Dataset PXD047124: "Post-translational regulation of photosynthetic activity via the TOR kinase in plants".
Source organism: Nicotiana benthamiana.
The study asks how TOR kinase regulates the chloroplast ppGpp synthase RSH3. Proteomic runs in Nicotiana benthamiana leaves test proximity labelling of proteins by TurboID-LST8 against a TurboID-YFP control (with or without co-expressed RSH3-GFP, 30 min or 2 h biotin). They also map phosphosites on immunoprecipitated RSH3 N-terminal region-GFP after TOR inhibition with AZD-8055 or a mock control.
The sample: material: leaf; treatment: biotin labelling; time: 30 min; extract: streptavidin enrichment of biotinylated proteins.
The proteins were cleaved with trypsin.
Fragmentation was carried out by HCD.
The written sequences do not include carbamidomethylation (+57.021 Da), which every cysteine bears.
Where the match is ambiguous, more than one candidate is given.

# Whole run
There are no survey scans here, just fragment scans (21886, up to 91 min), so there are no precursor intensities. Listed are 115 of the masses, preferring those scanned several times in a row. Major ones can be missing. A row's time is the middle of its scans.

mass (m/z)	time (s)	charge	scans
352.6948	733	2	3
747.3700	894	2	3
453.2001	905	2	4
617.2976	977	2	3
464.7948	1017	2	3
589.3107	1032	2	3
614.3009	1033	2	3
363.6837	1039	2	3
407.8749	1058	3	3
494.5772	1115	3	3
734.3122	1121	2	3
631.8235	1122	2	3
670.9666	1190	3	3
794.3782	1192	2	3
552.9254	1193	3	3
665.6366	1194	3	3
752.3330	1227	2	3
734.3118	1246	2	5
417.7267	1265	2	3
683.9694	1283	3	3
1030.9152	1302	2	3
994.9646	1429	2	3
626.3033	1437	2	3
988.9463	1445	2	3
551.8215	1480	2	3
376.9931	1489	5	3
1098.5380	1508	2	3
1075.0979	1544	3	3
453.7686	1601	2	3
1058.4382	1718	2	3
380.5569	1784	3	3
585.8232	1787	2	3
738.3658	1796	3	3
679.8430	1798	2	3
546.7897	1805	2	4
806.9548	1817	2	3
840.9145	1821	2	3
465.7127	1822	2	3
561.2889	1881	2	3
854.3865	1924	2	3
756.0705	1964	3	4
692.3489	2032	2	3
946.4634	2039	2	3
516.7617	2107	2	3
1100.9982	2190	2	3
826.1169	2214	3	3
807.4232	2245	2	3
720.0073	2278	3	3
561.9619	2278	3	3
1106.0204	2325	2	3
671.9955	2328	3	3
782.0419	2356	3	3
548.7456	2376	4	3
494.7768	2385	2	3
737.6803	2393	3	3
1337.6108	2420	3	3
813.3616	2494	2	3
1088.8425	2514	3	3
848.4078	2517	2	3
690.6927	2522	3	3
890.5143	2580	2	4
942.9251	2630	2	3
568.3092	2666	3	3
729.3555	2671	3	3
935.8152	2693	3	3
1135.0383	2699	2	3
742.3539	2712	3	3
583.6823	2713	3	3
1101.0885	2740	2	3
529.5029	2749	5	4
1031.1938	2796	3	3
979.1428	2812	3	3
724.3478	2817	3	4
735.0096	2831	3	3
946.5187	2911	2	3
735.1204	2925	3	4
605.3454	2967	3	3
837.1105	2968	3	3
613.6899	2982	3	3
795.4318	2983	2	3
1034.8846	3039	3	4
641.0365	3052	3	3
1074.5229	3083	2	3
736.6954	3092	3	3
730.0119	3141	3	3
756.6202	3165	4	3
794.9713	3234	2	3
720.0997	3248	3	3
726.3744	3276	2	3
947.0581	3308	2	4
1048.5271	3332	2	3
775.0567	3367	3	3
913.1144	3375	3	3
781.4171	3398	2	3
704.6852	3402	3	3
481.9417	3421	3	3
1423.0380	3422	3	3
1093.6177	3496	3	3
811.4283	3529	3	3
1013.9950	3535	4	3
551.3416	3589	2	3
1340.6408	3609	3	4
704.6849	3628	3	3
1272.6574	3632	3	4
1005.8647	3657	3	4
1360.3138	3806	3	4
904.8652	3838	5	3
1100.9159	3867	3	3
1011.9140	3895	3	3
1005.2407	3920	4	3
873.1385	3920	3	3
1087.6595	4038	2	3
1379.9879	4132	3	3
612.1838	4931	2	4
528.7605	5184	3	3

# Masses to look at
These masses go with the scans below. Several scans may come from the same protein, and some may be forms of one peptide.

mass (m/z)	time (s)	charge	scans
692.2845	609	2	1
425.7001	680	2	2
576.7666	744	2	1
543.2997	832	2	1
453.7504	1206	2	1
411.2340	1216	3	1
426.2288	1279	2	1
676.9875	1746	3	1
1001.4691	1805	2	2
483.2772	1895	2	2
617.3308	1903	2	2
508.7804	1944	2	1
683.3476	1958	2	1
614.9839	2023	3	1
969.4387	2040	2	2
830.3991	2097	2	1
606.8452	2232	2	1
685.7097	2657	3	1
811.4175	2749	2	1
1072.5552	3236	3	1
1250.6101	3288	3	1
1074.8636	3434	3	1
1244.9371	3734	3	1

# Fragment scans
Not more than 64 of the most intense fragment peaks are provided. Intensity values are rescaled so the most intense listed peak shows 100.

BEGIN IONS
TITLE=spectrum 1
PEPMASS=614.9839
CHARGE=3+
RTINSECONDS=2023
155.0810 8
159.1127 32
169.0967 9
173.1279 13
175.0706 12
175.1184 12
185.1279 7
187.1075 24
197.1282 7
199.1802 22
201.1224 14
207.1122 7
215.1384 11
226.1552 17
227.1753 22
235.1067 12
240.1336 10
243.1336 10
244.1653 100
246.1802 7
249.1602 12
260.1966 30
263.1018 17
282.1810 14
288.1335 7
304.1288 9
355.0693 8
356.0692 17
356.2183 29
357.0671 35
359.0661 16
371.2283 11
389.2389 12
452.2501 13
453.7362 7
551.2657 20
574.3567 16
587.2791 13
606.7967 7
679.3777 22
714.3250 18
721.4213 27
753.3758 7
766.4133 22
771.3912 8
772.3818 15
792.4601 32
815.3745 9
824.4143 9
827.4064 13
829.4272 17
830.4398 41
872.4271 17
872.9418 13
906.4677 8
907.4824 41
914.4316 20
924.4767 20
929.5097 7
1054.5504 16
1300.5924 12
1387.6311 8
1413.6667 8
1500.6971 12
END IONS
Best candidate: VSLYQDAHVPDNFIPK
How sure: 90%
Source protein: Phospholipase D (NbPLD_alpha, A0A0M3VGN3, Nicotiana benthamiana)
Ion assignments: 244.1653 y2, 830.4398 y7, 159.1127 a2, 187.1075 b2, 914.4316 b8, 872.4271 y15^2, 226.1552 y2-H2O, 772.3818 y13^2, 282.1810 b3-H2O, 587.2791 int(PDNFI), 169.0967 b2-H2O, 929.5097 y8

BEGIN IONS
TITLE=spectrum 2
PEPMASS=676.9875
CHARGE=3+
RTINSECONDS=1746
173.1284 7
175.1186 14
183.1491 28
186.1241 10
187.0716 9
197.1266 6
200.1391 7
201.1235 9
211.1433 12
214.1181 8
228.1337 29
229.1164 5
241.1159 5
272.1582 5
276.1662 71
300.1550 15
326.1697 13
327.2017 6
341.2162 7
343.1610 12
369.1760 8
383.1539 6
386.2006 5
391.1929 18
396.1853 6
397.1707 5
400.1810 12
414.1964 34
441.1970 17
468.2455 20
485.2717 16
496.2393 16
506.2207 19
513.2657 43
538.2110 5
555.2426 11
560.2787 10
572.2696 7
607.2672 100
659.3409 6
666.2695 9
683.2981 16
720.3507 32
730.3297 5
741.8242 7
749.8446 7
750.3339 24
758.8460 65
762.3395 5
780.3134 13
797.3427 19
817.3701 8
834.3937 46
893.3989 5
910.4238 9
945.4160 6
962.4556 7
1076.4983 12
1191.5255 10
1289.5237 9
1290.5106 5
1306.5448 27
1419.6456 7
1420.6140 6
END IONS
Best candidate: ADLNVPLDDNQNITDDTR
How sure: 99%
Source protein: Phosphoglycerate kinase, chloroplastic (Q42961, Nicotiana tabacum)
Ion assignments: 607.2672 y5, 276.1662 y2, 758.8460 y13^2, 834.3937 y7, 513.2657 b5, 414.1964 b4, 720.3507 y6, 228.1337 int(LN), 183.1491 int(PL-CO), 1306.5448 y11, 750.3339 y13-NH3^2, 506.2207 y4, 391.1929 y3, 441.1970 int(PLDD), 496.2393 b5-NH3, 485.2717 a5, 683.2981 int(PLDDNQ), 300.1550 b3, 175.1186 y1, 326.1697 int(PLD), 343.1610 int(DLN), 1076.4983 y9, 211.1433 int(PL), 555.2426 int(PLDDN), 1191.5255 y10, 186.1241 int(NV-CO), 1289.5237 y11-NH3, 187.0716 b2, 201.1235 int(DL-CO), 817.3701 y7-NH3, 214.1181 int(NV), 749.8446 y13-H2O^2, 962.4556 y8, 200.1391 int(LN-CO), 327.2017 int(LNV), 197.1266 int(VP), 396.1853 b4-H2O, 397.1707 b4-NH3, 272.1582 a3, 386.2006 a4, 229.1164 int(DL)

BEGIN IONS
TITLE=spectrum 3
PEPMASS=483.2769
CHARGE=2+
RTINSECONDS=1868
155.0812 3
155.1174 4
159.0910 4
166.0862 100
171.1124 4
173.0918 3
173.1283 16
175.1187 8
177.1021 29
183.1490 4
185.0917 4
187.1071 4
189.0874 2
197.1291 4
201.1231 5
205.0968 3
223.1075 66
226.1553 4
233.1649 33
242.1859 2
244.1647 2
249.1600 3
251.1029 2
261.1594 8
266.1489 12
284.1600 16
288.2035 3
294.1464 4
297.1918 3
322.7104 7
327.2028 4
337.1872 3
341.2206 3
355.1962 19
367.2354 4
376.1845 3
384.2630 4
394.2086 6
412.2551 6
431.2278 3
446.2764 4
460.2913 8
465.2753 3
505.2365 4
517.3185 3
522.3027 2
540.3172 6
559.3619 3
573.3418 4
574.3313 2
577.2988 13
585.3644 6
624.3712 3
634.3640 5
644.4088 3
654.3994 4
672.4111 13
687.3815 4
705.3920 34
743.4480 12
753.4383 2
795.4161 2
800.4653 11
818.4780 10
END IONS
Best candidate: FLKPSVAGF
How sure: 99%
Source protein: Phosphoglycerate kinase, chloroplastic (Q42961, Nicotiana tabacum)
Ion assignments: 166.0862 y1, 223.1075 y2, 705.3920 y7, 233.1649 a2, 355.1962 int(PSVA), 284.1600 int(PSV), 577.2988 y6, 672.4111 b6, 743.4480 b7, 266.1489 int(PSV-H2O), 800.4653 b8, 818.4780 y8, 261.1594 b2, 412.2551 int(KPSV), 185.0917 int(PS), 654.3994 b6-H2O, 294.1464 y3, 573.3418 b5, 187.1071 int(SV), 687.3815 y7-H2O, 226.1553 int(KP), 171.1124 int(VA), 205.0968 y2-H2O, 242.1859 int(LK)

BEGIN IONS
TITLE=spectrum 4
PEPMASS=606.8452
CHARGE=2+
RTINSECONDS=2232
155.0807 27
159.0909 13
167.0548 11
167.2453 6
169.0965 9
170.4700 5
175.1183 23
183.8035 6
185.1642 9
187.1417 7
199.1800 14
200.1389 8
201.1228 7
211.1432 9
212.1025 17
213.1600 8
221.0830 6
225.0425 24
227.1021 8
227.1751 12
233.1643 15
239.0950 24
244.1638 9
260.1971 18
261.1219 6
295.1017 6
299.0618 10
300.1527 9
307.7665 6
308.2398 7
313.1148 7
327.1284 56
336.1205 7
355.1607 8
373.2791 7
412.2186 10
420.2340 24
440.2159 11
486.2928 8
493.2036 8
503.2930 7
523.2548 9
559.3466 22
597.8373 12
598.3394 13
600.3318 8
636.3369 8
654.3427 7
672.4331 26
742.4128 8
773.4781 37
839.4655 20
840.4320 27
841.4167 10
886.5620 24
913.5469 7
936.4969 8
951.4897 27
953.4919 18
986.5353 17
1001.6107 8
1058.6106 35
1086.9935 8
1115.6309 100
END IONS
Best candidate: PGGDITLGELLK
How sure: 99%
Source protein: Phospholipase D (NbPLD_alpha, A0A0M3VGN3, Nicotiana benthamiana)
Ion assignments: 1115.6309 y11, 327.1284 b4, 773.4781 y7, 1058.6106 y10, 155.0807 b2, 672.4331 y6, 886.5620 y8, 559.3466 y5, 953.4919 b10, 260.1971 y2, 212.1025 b3, 199.1800 int(LL-CO), 598.3394 parent-NH3^2, 227.1751 int(LL), 597.8373 parent-H2O^2, 440.2159 b5, 412.2186 a5, 523.2548 b6-H2O, 636.3369 b7-H2O, 654.3427 b7, 373.2791 y3

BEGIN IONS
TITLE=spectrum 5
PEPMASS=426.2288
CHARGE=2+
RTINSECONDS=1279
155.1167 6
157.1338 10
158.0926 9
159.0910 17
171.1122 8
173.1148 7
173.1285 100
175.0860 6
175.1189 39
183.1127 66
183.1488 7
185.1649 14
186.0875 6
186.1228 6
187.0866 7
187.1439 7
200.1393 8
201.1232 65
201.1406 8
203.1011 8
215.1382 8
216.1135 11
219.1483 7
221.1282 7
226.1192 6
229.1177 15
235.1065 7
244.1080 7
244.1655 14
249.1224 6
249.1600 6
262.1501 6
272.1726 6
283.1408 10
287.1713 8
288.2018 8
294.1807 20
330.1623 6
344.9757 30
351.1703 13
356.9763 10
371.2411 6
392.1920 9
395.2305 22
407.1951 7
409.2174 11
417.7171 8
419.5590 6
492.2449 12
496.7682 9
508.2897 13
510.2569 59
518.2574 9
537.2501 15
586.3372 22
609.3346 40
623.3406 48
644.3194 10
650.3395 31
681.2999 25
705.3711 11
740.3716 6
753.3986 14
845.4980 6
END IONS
Best candidate: EVLDTFK
How sure: 65%
Source protein: phosphoenolpyruvate carboxylase (LOC104214281, A0A1U7VK74, Nicotiana sylvestris), if the peptide is right
Ion assignments: 201.1232 a2, 510.2569 y4, 623.3406 y5, 395.2305 y3, 294.1807 y2, 229.1177 b2, 492.2449 y4-H2O, 705.3711 y6-NH3, 417.7171 parent-NH3^2

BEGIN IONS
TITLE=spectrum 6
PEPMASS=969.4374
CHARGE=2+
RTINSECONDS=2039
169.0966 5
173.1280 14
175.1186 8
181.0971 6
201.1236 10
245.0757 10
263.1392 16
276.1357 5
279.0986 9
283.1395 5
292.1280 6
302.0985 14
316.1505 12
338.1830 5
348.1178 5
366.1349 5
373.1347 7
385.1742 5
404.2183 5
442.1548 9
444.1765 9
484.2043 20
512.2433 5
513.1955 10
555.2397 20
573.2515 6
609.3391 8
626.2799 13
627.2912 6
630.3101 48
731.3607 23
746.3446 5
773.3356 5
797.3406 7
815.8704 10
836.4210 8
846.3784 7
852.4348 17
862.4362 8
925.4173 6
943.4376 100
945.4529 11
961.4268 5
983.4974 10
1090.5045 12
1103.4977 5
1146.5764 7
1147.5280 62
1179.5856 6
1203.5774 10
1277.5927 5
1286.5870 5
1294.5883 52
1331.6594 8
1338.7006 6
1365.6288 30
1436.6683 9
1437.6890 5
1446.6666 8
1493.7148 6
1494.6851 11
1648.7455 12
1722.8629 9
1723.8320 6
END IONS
Best candidate: SIDEGAAFGFPDTPEDAAK
How sure: 99%
Source protein: Phospholipase D (NbPLD_alpha, A0A0M3VGN3, Nicotiana benthamiana)
Ion assignments: 943.4376 y9, 1147.5280 y11, 1294.5883 y12, 630.3101 y6, 1365.6288 y13, 731.3607 y7, 555.2397 b6-H2O, 484.2043 b5-H2O, 302.0985 int(DEG), 173.1280 a2, 626.2799 b7-H2O, 316.1505 b3, 1090.5045 y10, 201.1236 b2, 245.0757 int(DE), 1436.6683 y14, 373.1347 int(DEGA), 846.3784 y8, 573.2515 b6, 404.2183 y4, 276.1357 int(AFG)

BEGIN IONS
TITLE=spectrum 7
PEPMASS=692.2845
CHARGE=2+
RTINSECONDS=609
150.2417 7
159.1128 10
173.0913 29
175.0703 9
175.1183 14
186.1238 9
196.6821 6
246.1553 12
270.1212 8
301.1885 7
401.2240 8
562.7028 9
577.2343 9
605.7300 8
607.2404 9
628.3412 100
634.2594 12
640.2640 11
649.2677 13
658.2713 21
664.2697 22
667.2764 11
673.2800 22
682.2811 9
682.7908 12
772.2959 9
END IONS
Best candidate: unidentified

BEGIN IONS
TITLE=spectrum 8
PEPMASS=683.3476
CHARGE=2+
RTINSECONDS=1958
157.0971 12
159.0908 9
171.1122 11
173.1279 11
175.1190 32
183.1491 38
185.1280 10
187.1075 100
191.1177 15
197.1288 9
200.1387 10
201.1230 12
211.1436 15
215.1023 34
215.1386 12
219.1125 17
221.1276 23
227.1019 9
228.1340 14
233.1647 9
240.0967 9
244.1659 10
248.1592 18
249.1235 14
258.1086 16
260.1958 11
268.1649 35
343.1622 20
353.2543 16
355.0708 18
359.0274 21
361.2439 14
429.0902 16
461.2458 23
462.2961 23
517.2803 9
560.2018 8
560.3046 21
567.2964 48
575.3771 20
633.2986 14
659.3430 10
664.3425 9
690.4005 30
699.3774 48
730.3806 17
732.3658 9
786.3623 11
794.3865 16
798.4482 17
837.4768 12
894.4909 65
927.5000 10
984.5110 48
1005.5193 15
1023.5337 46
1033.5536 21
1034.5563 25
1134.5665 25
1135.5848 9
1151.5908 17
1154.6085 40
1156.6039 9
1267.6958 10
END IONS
Best candidate: DVQEGFDITLTK
How sure: 99%
Source protein: Thioredoxin reductase (LOC104218345, A0A1U7VL85, Nicotiana sylvestris)
Ion assignments: 187.1075 a2, 894.4909 y8, 567.2964 y10-H2O^2, 1023.5337 y9, 215.1023 b2, 690.4005 y6, 1134.5665 y10-NH3, 462.2961 y4, 575.3771 y5, 343.1622 b3, 248.1592 y2, 1151.5908 y10, 1005.5193 y9-H2O, 361.2439 y3, 837.4768 y7

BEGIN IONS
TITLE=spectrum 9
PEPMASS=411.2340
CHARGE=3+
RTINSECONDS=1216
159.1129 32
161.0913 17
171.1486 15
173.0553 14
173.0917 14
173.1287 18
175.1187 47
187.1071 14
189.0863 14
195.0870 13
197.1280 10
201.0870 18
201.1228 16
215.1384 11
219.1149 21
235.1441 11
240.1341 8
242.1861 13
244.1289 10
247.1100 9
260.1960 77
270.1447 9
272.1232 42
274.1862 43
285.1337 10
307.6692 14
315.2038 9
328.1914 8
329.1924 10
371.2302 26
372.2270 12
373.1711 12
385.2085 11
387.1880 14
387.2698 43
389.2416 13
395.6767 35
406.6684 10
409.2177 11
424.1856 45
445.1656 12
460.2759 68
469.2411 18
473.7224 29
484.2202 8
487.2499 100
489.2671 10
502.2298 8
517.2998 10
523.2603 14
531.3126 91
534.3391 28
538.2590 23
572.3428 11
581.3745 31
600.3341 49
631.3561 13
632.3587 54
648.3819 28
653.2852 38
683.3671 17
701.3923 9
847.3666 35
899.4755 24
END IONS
Best candidate: KSVGDLTAAELK
How sure: 99%
Source protein: Phosphoglycerate kinase, chloroplastic (Q42961, Nicotiana tabacum)
Ion assignments: 487.2499 b5, 531.3126 y5, 260.1960 y2, 460.2759 y4, 632.3587 y6, 600.3341 b6, 272.1232 int(VGD), 371.2302 y3-H2O, 899.4755 y9-H2O, 469.2411 b5-H2O, 683.3671 b7-H2O, 387.1880 int(GDLT), 242.1861 y2-H2O, 389.2416 y3, 372.2270 b4, 373.1711 int(TAAE), 385.2085 int(VGDL), 572.3428 a6, 244.1289 b5^2, 315.2038 b3

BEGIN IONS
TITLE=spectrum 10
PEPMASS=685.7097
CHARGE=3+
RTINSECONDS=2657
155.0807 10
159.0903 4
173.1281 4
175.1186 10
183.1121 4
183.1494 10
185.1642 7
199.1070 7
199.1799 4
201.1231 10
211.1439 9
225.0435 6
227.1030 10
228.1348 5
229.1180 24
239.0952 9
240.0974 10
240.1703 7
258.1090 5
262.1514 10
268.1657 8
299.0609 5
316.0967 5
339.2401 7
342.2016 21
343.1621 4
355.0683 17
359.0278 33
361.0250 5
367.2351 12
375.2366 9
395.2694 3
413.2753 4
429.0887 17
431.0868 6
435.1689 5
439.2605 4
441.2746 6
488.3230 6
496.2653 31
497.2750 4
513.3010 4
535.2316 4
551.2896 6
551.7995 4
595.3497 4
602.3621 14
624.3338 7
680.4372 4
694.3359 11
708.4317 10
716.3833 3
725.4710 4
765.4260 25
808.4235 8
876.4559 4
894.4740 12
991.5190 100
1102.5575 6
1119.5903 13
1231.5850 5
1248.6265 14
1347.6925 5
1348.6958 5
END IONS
Best candidate: LDLVGPIVEQPEYNLLSR
How sure: 99%
Source protein: Probable voltage-gated potassium channel subunit beta (LOC104244223, A0A1U7Y7I4, Nicotiana sylvestris)
Ion assignments: 991.5190 y8, 496.2653 y8^2, 765.4260 y6, 229.1180 b2, 342.2016 b3, 602.3621 y5, 1248.6265 y10, 1119.5903 y9, 367.2351 int(LVGP), 894.4740 y7, 201.1231 a2, 175.1186 y1, 240.0974 int(EQ-H2O), 262.1514 y2, 227.1030 int(PE), 183.1494 int(PI-CO), 708.4317 b7, 155.0807 int(GP), 211.1439 int(PI), 375.2366 y3, 268.1657 int(GPI), 199.1070 int(PE-CO), 1102.5575 y9-NH3, 488.3230 y4, 551.2896 y9-H2O^2, 441.2746 b4, 228.1348 int(NL), 1348.6958 y11+i, 258.1090 int(EQ), 1347.6925 y11, 1231.5850 y10-NH3, 876.4559 y7-H2O, 413.2753 a4, 680.4372 a7, 595.3497 b6

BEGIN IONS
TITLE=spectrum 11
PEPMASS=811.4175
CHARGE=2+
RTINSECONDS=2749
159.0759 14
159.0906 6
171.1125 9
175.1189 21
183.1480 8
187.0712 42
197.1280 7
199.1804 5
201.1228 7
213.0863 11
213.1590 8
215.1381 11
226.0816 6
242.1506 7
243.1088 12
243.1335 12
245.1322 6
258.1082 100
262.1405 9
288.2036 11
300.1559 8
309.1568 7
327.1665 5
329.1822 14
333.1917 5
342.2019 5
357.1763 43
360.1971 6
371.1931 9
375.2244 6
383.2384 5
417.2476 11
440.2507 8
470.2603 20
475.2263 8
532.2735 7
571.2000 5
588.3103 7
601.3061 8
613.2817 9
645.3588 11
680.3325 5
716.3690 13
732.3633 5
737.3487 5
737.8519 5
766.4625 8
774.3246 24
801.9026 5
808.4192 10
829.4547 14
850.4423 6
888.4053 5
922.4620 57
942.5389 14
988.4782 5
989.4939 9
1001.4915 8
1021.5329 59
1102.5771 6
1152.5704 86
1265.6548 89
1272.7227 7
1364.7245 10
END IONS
Best candidate: DAAVLMVNYIDEIR
How sure: 99%
Source protein: diaminopimelate decarboxylase (LOC104226168, A0A1U7WQ51, Nicotiana sylvestris)
Ion assignments: 258.1082 b3, 1265.6548 y10, 1152.5704 y9, 1021.5329 y8, 922.4620 y7, 357.1763 b4, 187.0712 b2, 175.1189 y1, 470.2603 b5, 329.1822 a4, 159.0759 a2, 243.1335 int(EI), 417.2476 y3, 215.1381 int(EI-CO), 288.2036 y2, 645.3588 y5, 808.4192 y6, 1364.7245 y11, 171.1125 int(AV), 213.1590 int(VL), 601.3061 b6, 532.2735 y4, 242.1506 int(AAV), 245.1322 int(LM)

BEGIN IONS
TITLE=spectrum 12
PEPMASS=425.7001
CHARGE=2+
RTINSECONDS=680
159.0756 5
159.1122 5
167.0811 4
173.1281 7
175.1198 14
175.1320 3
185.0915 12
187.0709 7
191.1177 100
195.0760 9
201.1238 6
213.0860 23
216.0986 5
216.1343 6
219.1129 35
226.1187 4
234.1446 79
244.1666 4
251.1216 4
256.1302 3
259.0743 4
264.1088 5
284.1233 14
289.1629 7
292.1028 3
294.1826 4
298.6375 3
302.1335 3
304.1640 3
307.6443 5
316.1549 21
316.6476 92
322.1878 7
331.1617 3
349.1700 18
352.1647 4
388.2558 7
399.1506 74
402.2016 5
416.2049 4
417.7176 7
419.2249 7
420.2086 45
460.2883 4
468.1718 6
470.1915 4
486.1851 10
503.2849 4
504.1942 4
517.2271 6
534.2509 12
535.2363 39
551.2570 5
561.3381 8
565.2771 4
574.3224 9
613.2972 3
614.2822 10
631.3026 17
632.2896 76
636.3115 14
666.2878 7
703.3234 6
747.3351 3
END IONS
Best candidate: FAPDAN(+0.98)SK
How sure: 99%
Source protein: Phosphoglycerate kinase, chloroplastic (Q42961, Nicotiana tabacum)
Ion assignments: 191.1177 a2, 316.6476 y6^2, 234.1446 y2, 632.2896 y6, 399.1506 int(PDAN(+0.98)), 420.2086 y4, 535.2363 y5, 219.1129 b2, 213.0860 int(PD), 349.1700 y3, 284.1233 int(APD), 185.0915 int(PD-CO), 614.2822 y6-H2O, 486.1851 int(PDAN(+0.98)S), 187.0709 int(DA), 517.2271 y5-H2O, 216.1343 y2-H2O, 703.3234 y7, 159.0756 int(DA-CO), 307.6443 y6-H2O^2, 402.2016 y4-H2O, 352.1647 y7^2, 331.1617 y3-H2O

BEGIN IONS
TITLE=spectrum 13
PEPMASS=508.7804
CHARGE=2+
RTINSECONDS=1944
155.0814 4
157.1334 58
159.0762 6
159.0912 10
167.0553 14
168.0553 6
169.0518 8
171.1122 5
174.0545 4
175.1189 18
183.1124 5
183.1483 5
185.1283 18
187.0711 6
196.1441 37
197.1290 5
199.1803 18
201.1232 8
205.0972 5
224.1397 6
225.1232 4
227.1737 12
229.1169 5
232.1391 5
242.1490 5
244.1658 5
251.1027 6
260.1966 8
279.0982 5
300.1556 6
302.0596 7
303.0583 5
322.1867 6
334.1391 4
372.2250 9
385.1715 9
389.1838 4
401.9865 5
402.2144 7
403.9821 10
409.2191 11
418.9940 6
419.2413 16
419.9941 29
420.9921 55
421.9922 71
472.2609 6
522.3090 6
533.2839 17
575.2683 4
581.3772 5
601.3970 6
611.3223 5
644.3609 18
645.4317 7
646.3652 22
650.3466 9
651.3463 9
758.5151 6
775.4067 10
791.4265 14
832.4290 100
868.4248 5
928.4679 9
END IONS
Best candidate: ALGELNPFR
How sure: 99%
Source protein: Long-chain-fatty-acid--CoA ligase (LOC104224714, A0A1U7WKC9, Nicotiana sylvestris)
Ion assignments: 832.4290 y7, 157.1334 a2, 646.3652 y5, 175.1189 y1, 185.1283 b2, 533.2839 y4, 419.2413 y3, 775.4067 y6, 402.2144 y3-NH3, 322.1867 y2, 300.1556 int(LGE), 224.1397 b3-H2O, 242.1490 b3

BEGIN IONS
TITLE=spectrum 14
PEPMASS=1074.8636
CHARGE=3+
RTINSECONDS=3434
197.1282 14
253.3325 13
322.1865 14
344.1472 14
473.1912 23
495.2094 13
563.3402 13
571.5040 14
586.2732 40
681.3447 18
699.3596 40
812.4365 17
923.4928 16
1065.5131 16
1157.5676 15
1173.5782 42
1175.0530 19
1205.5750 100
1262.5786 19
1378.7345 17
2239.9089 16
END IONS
Best candidate: ELDDIIIPPSPVM(+15.99)YLDDSETWNVQLFR picked at isotope +1
How sure: 35%
Runners-up: ELDDIIIPPSPVMYLDDSETW(+15.99)NVQLFR picked at isotope +1 (confidence 20%)
Source protein: Phospholipase D (NbPLD_alpha, A0A0M3VGN3, Nicotiana benthamiana), if the peptide is right
Ion assignments for the first candidate: 1205.5750 y20^2, 1173.5782 y20-CH4SO^2, 699.3596 b6, 586.2732 b5, 473.1912 b4, 681.3447 b6-H2O, 812.4365 b7, 322.1865 y2, 197.1282 int(PV), 344.1472 int(LDD), 563.3402 y4

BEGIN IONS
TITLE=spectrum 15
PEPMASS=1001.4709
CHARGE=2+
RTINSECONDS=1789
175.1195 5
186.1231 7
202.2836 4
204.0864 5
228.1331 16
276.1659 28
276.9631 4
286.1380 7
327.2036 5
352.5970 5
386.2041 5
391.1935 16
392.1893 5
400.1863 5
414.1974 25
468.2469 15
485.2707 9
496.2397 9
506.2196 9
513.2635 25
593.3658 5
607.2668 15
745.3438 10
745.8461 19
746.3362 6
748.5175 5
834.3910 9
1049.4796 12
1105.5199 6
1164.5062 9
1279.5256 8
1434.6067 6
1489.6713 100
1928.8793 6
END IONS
Best candidate: ADLNVPLDDSQNITDDTR
How sure: 99%
Source protein: a variant or close relative of Phosphoglycerate kinase, chloroplastic (Q42961, Nicotiana tabacum)
Ion assignments: 1489.6713 y13, 276.1659 y2, 414.1974 b4, 513.2635 b5, 228.1331 int(LN), 391.1935 y3, 607.2668 y5, 1049.4796 y9, 745.3438 y13^2, 496.2397 b5-NH3, 506.2196 y4, 1164.5062 y10, 485.2707 a5, 834.3910 y7, 1279.5256 y11, 327.2036 int(LNV), 386.2041 a4, 175.1195 y1

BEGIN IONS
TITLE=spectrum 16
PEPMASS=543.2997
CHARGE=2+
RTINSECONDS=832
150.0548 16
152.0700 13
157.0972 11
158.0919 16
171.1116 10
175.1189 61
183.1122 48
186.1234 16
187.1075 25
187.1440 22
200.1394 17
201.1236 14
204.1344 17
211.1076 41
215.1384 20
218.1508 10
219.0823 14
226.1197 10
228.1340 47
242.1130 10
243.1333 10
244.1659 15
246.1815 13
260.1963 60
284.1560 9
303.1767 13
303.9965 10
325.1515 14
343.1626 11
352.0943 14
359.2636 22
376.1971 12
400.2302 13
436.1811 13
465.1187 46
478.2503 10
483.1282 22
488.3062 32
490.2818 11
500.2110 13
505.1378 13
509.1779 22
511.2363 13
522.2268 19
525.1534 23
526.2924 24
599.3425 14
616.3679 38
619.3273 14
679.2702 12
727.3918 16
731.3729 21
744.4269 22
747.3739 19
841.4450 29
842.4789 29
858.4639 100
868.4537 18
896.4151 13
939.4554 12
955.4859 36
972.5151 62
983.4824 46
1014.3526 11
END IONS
Best candidate: LNNQQEVLK
How sure: 99%
Source protein: Ankyrin repeat domain containing protein 2 (ANKr_2, A0A0A7EAV4, Nicotiana benthamiana)
Ion assignments: 858.4639 y7, 972.5151 y8, 260.1963 y2, 228.1340 b2, 211.1076 b2-NH3, 616.3679 y5, 955.4859 y8-NH3, 488.3062 y4, 841.4450 y7-NH3, 359.2636 y3, 744.4269 y6, 200.1394 a2, 727.3918 y6-NH3, 599.3425 y5-NH3, 325.1515 b3-NH3, 500.2110 int(NQQE), 478.2503 y8-NH3^2

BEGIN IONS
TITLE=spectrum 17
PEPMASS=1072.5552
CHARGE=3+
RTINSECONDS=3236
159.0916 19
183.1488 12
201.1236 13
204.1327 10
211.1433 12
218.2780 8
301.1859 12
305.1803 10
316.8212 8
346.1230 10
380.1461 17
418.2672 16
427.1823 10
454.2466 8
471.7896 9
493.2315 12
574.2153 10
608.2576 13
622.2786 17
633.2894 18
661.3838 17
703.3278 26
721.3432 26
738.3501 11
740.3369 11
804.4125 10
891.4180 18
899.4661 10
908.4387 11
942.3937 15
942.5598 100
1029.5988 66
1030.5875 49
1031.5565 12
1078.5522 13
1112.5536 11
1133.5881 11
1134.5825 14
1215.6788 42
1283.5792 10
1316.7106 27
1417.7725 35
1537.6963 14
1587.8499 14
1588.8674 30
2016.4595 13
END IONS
Best candidate: VESEYLPLYSNYGIGLTTWSPLASGVLTGK
How sure: 90%
Source protein: Probable voltage-gated potassium channel subunit beta (LOC104244223, A0A1U7Y7I4, Nicotiana sylvestris)
Ion assignments: 942.5598 y10, 1029.5988 y11, 1215.6788 y12, 1417.7725 y14, 1316.7106 y13, 721.3432 b6, 703.3278 b6-H2O, 159.0916 immonium W, 661.3838 y7, 380.1461 int(SEY), 418.2672 y4, 1587.8499 y16, 1134.5825 y22-NH3^2, 201.1236 a2, 608.2576 b5, 493.2315 int(SEYL), 183.1488 int(LP-CO), 211.1433 int(LP), 738.3501 int(PLYSNY), 346.1230 int(ESE), 305.1803 y3, 427.1823 b4-H2O, 204.1327 y2, 471.7896 y10^2

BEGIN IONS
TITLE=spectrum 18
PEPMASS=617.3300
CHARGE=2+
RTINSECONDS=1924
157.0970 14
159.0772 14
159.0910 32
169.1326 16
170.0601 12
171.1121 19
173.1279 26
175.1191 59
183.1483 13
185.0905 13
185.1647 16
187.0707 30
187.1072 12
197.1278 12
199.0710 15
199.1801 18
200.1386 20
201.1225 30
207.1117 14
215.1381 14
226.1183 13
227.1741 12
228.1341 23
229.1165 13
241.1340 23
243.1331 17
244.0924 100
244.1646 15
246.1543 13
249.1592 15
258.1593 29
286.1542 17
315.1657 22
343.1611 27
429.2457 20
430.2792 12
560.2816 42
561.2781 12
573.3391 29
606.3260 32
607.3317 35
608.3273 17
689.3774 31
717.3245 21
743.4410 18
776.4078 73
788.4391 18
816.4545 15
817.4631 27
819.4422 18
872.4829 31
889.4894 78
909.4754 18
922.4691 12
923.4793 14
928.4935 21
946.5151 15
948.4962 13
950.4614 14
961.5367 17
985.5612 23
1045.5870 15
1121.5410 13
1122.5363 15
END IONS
Best candidate: M(+15.99)TLEEALAIAR
How sure: 90%
Source protein: phosphoenolpyruvate carboxylase (LOC104214281, A0A1U7VK74, Nicotiana sylvestris)
Ion assignments: 175.1191 y1, 872.4829 y8, 985.5612 y9, 743.4410 y7, 608.3273 parent-H2O^2, 246.1543 y2, 185.0905 b2-CH4SO, 430.2792 y4

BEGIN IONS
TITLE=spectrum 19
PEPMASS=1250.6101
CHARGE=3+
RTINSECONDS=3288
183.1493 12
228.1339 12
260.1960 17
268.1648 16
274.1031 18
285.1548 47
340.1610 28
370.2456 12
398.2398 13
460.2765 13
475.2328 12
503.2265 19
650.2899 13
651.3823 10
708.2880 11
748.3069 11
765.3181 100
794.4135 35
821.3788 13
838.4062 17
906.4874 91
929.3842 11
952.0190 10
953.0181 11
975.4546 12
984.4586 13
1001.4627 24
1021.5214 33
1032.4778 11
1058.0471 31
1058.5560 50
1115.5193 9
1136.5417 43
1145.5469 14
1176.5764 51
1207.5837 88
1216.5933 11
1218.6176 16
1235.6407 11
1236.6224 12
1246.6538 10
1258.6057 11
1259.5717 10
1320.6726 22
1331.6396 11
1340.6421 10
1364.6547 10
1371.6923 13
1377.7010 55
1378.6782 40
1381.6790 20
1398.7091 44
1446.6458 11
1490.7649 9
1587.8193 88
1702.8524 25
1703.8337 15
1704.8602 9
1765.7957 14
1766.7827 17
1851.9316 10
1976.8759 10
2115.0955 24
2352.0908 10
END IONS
Best candidate: INGLPGVGEGNNLYPGGQYFDPLGLADDPTTFAELK
How sure: 99%
Source protein: Chlorophyll a-b binding protein, chloroplastic (LOC104242912, A0A1U7XZL5, Nicotiana sylvestris)
Ion assignments: 906.4874 y8, 1207.5837 y11, 1587.8193 y15, 1377.7010 y13, 1176.5764 y22^2, 285.1548 b3, 1398.7091 b14, 1136.5417 y10, 794.4135 y15^2, 1021.5214 y9, 340.1610 int(PGGQ), 1702.8524 y16, 1320.6726 y12, 1381.6790 b14-NH3, 503.2265 int(PGGQY), 260.1960 y2, 268.1648 int(GLP), 1218.6176 b13-NH3, 1371.6923 y25^2, 398.2398 b4, 460.2765 y4, 650.2899 int(PGGQYF), 370.2456 a4, 228.1339 b2, 1235.6407 b13, 651.3823 b7, 1490.7649 y14

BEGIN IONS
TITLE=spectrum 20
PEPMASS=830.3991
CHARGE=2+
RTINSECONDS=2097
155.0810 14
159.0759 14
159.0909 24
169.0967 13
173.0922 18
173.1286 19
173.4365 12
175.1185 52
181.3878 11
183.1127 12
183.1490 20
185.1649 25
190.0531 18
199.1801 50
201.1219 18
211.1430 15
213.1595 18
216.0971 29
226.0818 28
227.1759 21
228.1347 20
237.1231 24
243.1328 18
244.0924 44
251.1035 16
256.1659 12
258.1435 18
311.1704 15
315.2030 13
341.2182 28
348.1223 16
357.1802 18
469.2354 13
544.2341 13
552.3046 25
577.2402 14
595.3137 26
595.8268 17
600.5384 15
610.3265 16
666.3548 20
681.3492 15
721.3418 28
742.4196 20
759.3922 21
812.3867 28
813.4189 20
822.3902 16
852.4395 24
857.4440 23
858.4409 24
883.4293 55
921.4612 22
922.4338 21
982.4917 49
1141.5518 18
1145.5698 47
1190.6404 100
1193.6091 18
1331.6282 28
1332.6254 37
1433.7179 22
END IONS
Best candidate: LSQGEYVAMEYLEK
How sure: 99%
Source protein: Long-chain-fatty-acid--CoA ligase (LOC104224714, A0A1U7WKC9, Nicotiana sylvestris)
Ion assignments: 883.4293 y7, 982.4917 y8, 1145.5698 y9, 1332.6254 y11+i, 721.3418 y12-H2O^2, 1331.6282 y11, 812.3867 y6, 552.3046 y4, 173.1286 a2, 201.1219 b2, 258.1435 y2-H2O, 681.3492 y5, 311.1704 b3-H2O, 183.1127 b2-H2O

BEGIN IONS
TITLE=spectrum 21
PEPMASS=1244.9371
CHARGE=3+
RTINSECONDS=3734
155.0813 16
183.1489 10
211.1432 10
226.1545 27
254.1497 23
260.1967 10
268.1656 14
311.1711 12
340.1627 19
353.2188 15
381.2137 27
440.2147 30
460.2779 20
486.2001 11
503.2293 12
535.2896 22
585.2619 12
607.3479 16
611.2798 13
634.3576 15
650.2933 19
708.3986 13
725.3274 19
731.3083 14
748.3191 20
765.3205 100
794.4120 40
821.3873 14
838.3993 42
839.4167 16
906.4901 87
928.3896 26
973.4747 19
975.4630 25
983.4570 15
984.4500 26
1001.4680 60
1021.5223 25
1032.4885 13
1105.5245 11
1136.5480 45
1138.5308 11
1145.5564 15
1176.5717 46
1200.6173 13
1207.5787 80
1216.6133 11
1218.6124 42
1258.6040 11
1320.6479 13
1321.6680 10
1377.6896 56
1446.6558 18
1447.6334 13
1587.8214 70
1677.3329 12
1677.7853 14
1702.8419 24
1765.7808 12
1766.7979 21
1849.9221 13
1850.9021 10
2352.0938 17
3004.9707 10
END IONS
Against scan 19, the neutral mass is about 17.02 Da lighter. Shared peaks include that scan's y10, y11, y12, y13, y15, y15^2, y16 and y22^2. Shifted by that mass: scan 19's b4 to 381.2137, b7 to 634.3576, b13 to 1218.6124.
Best candidate: IN(-17.03)GLPGVGEGNNLYPGGQYFDPLGLADDPTTFAELK
How sure: 70%
Source protein: Chlorophyll a-b binding protein, chloroplastic (LOC104242912, A0A1U7XZL5, Nicotiana sylvestris), if the peptide is right
Ion assignments: 906.4901 y8, 1207.5787 y11, 1587.8214 y15, 1377.6896 y13, 1176.5717 y22^2, 1136.5480 y10, 1218.6124 b13, 794.4120 y15^2, 440.2147 int(PGVGE), 381.2137 b4, 1021.5223 y9, 1702.8419 y16, 254.1497 int(PGV), 535.2896 b6, 460.2779 y4, 650.2933 int(PGGQYF), 973.4747 b11-H2O, 340.1627 int(PGGQ), 607.3479 y5, 155.0813 int(PG), 634.3576 b7, 353.2188 a4, 268.1656 int(GLP), 1320.6479 y12, 1849.9221 y17, 1200.6173 b13-H2O, 708.3986 y6, 311.1711 int(PGVG), 1105.5245 b12, 260.1967 y2, 211.1432 int(LP), 183.1489 int(LP-CO)

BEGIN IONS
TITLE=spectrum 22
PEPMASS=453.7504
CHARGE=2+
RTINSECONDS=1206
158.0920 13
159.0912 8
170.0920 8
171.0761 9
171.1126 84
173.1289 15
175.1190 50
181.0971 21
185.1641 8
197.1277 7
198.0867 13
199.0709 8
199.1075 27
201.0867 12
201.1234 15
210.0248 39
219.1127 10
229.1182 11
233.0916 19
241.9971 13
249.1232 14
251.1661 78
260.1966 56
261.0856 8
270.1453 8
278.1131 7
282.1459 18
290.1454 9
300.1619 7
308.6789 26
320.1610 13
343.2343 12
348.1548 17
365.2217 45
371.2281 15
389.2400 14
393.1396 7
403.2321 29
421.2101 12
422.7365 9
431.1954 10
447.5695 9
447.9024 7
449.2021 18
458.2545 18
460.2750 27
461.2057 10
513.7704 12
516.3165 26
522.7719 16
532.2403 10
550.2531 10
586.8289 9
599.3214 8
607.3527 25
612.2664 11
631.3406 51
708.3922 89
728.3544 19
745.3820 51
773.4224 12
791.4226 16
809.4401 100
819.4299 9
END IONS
Best candidate: PTTFAELK
How sure: 99%
Source protein: Chlorophyll a-b binding protein, chloroplastic (LOC104242912, A0A1U7XZL5, Nicotiana sylvestris)
Ion assignments: 809.4401 y7, 708.3922 y6, 171.1126 a2, 260.1966 y2, 460.2750 y4, 199.1075 b2, 181.0971 b2-H2O, 449.2021 int(TFAE), 282.1459 b3-H2O, 348.1548 int(FAE), 791.4226 y7-H2O, 371.2281 y3-H2O, 389.2400 y3, 320.1610 int(TFA), 421.2101 int(TTFA)

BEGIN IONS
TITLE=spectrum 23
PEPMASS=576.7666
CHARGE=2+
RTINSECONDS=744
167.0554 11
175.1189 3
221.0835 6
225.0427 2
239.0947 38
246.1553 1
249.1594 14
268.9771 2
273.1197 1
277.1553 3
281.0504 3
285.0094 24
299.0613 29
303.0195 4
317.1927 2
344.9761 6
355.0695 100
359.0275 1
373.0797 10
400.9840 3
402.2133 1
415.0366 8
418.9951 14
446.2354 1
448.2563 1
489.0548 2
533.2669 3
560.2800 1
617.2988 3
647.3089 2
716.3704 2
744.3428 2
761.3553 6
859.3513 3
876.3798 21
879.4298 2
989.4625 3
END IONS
Best candidate: YLDNNSEAAR
How sure: 99%
Source protein: Aldo-keto reductase (LOC104220783, A0A1U7VYH2, Nicotiana sylvestris)
Ion assignments: 876.3798 y8, 249.1594 a2, 761.3553 y7, 989.4625 y9, 859.3513 y8-NH3, 533.2669 y5, 175.1189 y1, 277.1553 b2, 647.3089 y6, 317.1927 y3, 446.2354 y4, 246.1553 y2

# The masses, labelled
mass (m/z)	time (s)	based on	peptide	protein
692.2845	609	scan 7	unassigned	-
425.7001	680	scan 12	FAPDAN(+0.98)SK	Phosphoglycerate kinase, chloroplastic (Q42961)
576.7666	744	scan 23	YLDNNSEAAR	Aldo-keto reductase (A0A1U7VYH2)
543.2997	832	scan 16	LNNQQEVLK	Ankyrin repeat domain containing protein 2 (A0A0A7EAV4)
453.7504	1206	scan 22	PTTFAELK	Chlorophyll a-b binding protein, chloroplastic (A0A1U7XZL5)
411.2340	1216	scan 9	KSVGDLTAAELK	Phosphoglycerate kinase, chloroplastic (Q42961)
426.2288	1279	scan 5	EVLDTFK (uncertain)	phosphoenolpyruvate carboxylase (A0A1U7VK74), if the peptide is right
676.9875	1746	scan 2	ADLNVPLDDNQNITDDTR	Phosphoglycerate kinase, chloroplastic (Q42961)
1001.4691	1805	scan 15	ADLNVPLDDSQNITDDTR	a variant or close relative of Phosphoglycerate kinase, chloroplastic (Q42961)
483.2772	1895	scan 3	FLKPSVAGF	Phosphoglycerate kinase, chloroplastic (Q42961)
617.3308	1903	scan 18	M(+15.99)TLEEALAIAR	phosphoenolpyruvate carboxylase (A0A1U7VK74)
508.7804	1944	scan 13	ALGELNPFR	Long-chain-fatty-acid--CoA ligase (A0A1U7WKC9)
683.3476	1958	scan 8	DVQEGFDITLTK	Thioredoxin reductase (A0A1U7VL85)
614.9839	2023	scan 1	VSLYQDAHVPDNFIPK	Phospholipase D (A0A0M3VGN3)
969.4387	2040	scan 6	SIDEGAAFGFPDTPEDAAK	Phospholipase D (A0A0M3VGN3)
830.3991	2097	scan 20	LSQGEYVAMEYLEK	Long-chain-fatty-acid--CoA ligase (A0A1U7WKC9)
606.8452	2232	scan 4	PGGDITLGELLK	Phospholipase D (A0A0M3VGN3)
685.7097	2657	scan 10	LDLVGPIVEQPEYNLLSR	Probable voltage-gated potassium channel subunit beta (A0A1U7Y7I4)
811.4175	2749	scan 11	DAAVLMVNYIDEIR	diaminopimelate decarboxylase (A0A1U7WQ51)
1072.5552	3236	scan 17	VESEYLPLYSNYGIGLTTWSPLASGVLTGK	Probable voltage-gated potassium channel subunit beta (A0A1U7Y7I4)
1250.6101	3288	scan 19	INGLPGVGEGNNLYPGGQYFDPLGLADDPTTFAELK	Chlorophyll a-b binding protein, chloroplastic (A0A1U7XZL5)
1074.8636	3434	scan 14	ELDDIIIPPSPVM(+15.99)YLDDSETWNVQLFR picked at isotope +1 (only a guess)	Phospholipase D (A0A0M3VGN3), if the peptide is right
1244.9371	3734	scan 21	IN(-17.03)GLPGVGEGNNLYPGGQYFDPLGLADDPTTFAELK (uncertain)	Chlorophyll a-b binding protein, chloroplastic (A0A1U7XZL5), if the peptide is right

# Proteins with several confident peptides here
- Scans 1, 4 and 6: 3 peptides of Phospholipase D (NbPLD_alpha, A0A0M3VGN3, Nicotiana benthamiana). These scans cover residues 181-196, 247-258 and 467-485 of its 808 residues. Scan 14 may belong here too.
- Scans 2, 3, 9, 12 and 15: 5 peptides of Phosphoglycerate kinase, chloroplastic (Q42961, Nicotiana tabacum) or of its close relatives.
- Scans 10 and 17: 2 peptides of Probable voltage-gated potassium channel subunit beta (LOC104244223, A0A1U7Y7I4, Nicotiana sylvestris). These scans cover residues 171-188 and 191-220 of its 330 residues.
- Scans 13 and 20: 2 peptides of Long-chain-fatty-acid--CoA ligase (LOC104224714, A0A1U7WKC9, Nicotiana sylvestris). These scans cover residues 335-343 and 523-536 of its 663 residues.
- Scans 19 and 22: 2 peptides of Chlorophyll a-b binding protein, chloroplastic (LOC104242912, A0A1U7XZL5, Nicotiana sylvestris). These scans cover residues 175-210 of its 265 residues. Scan 21 may belong here too.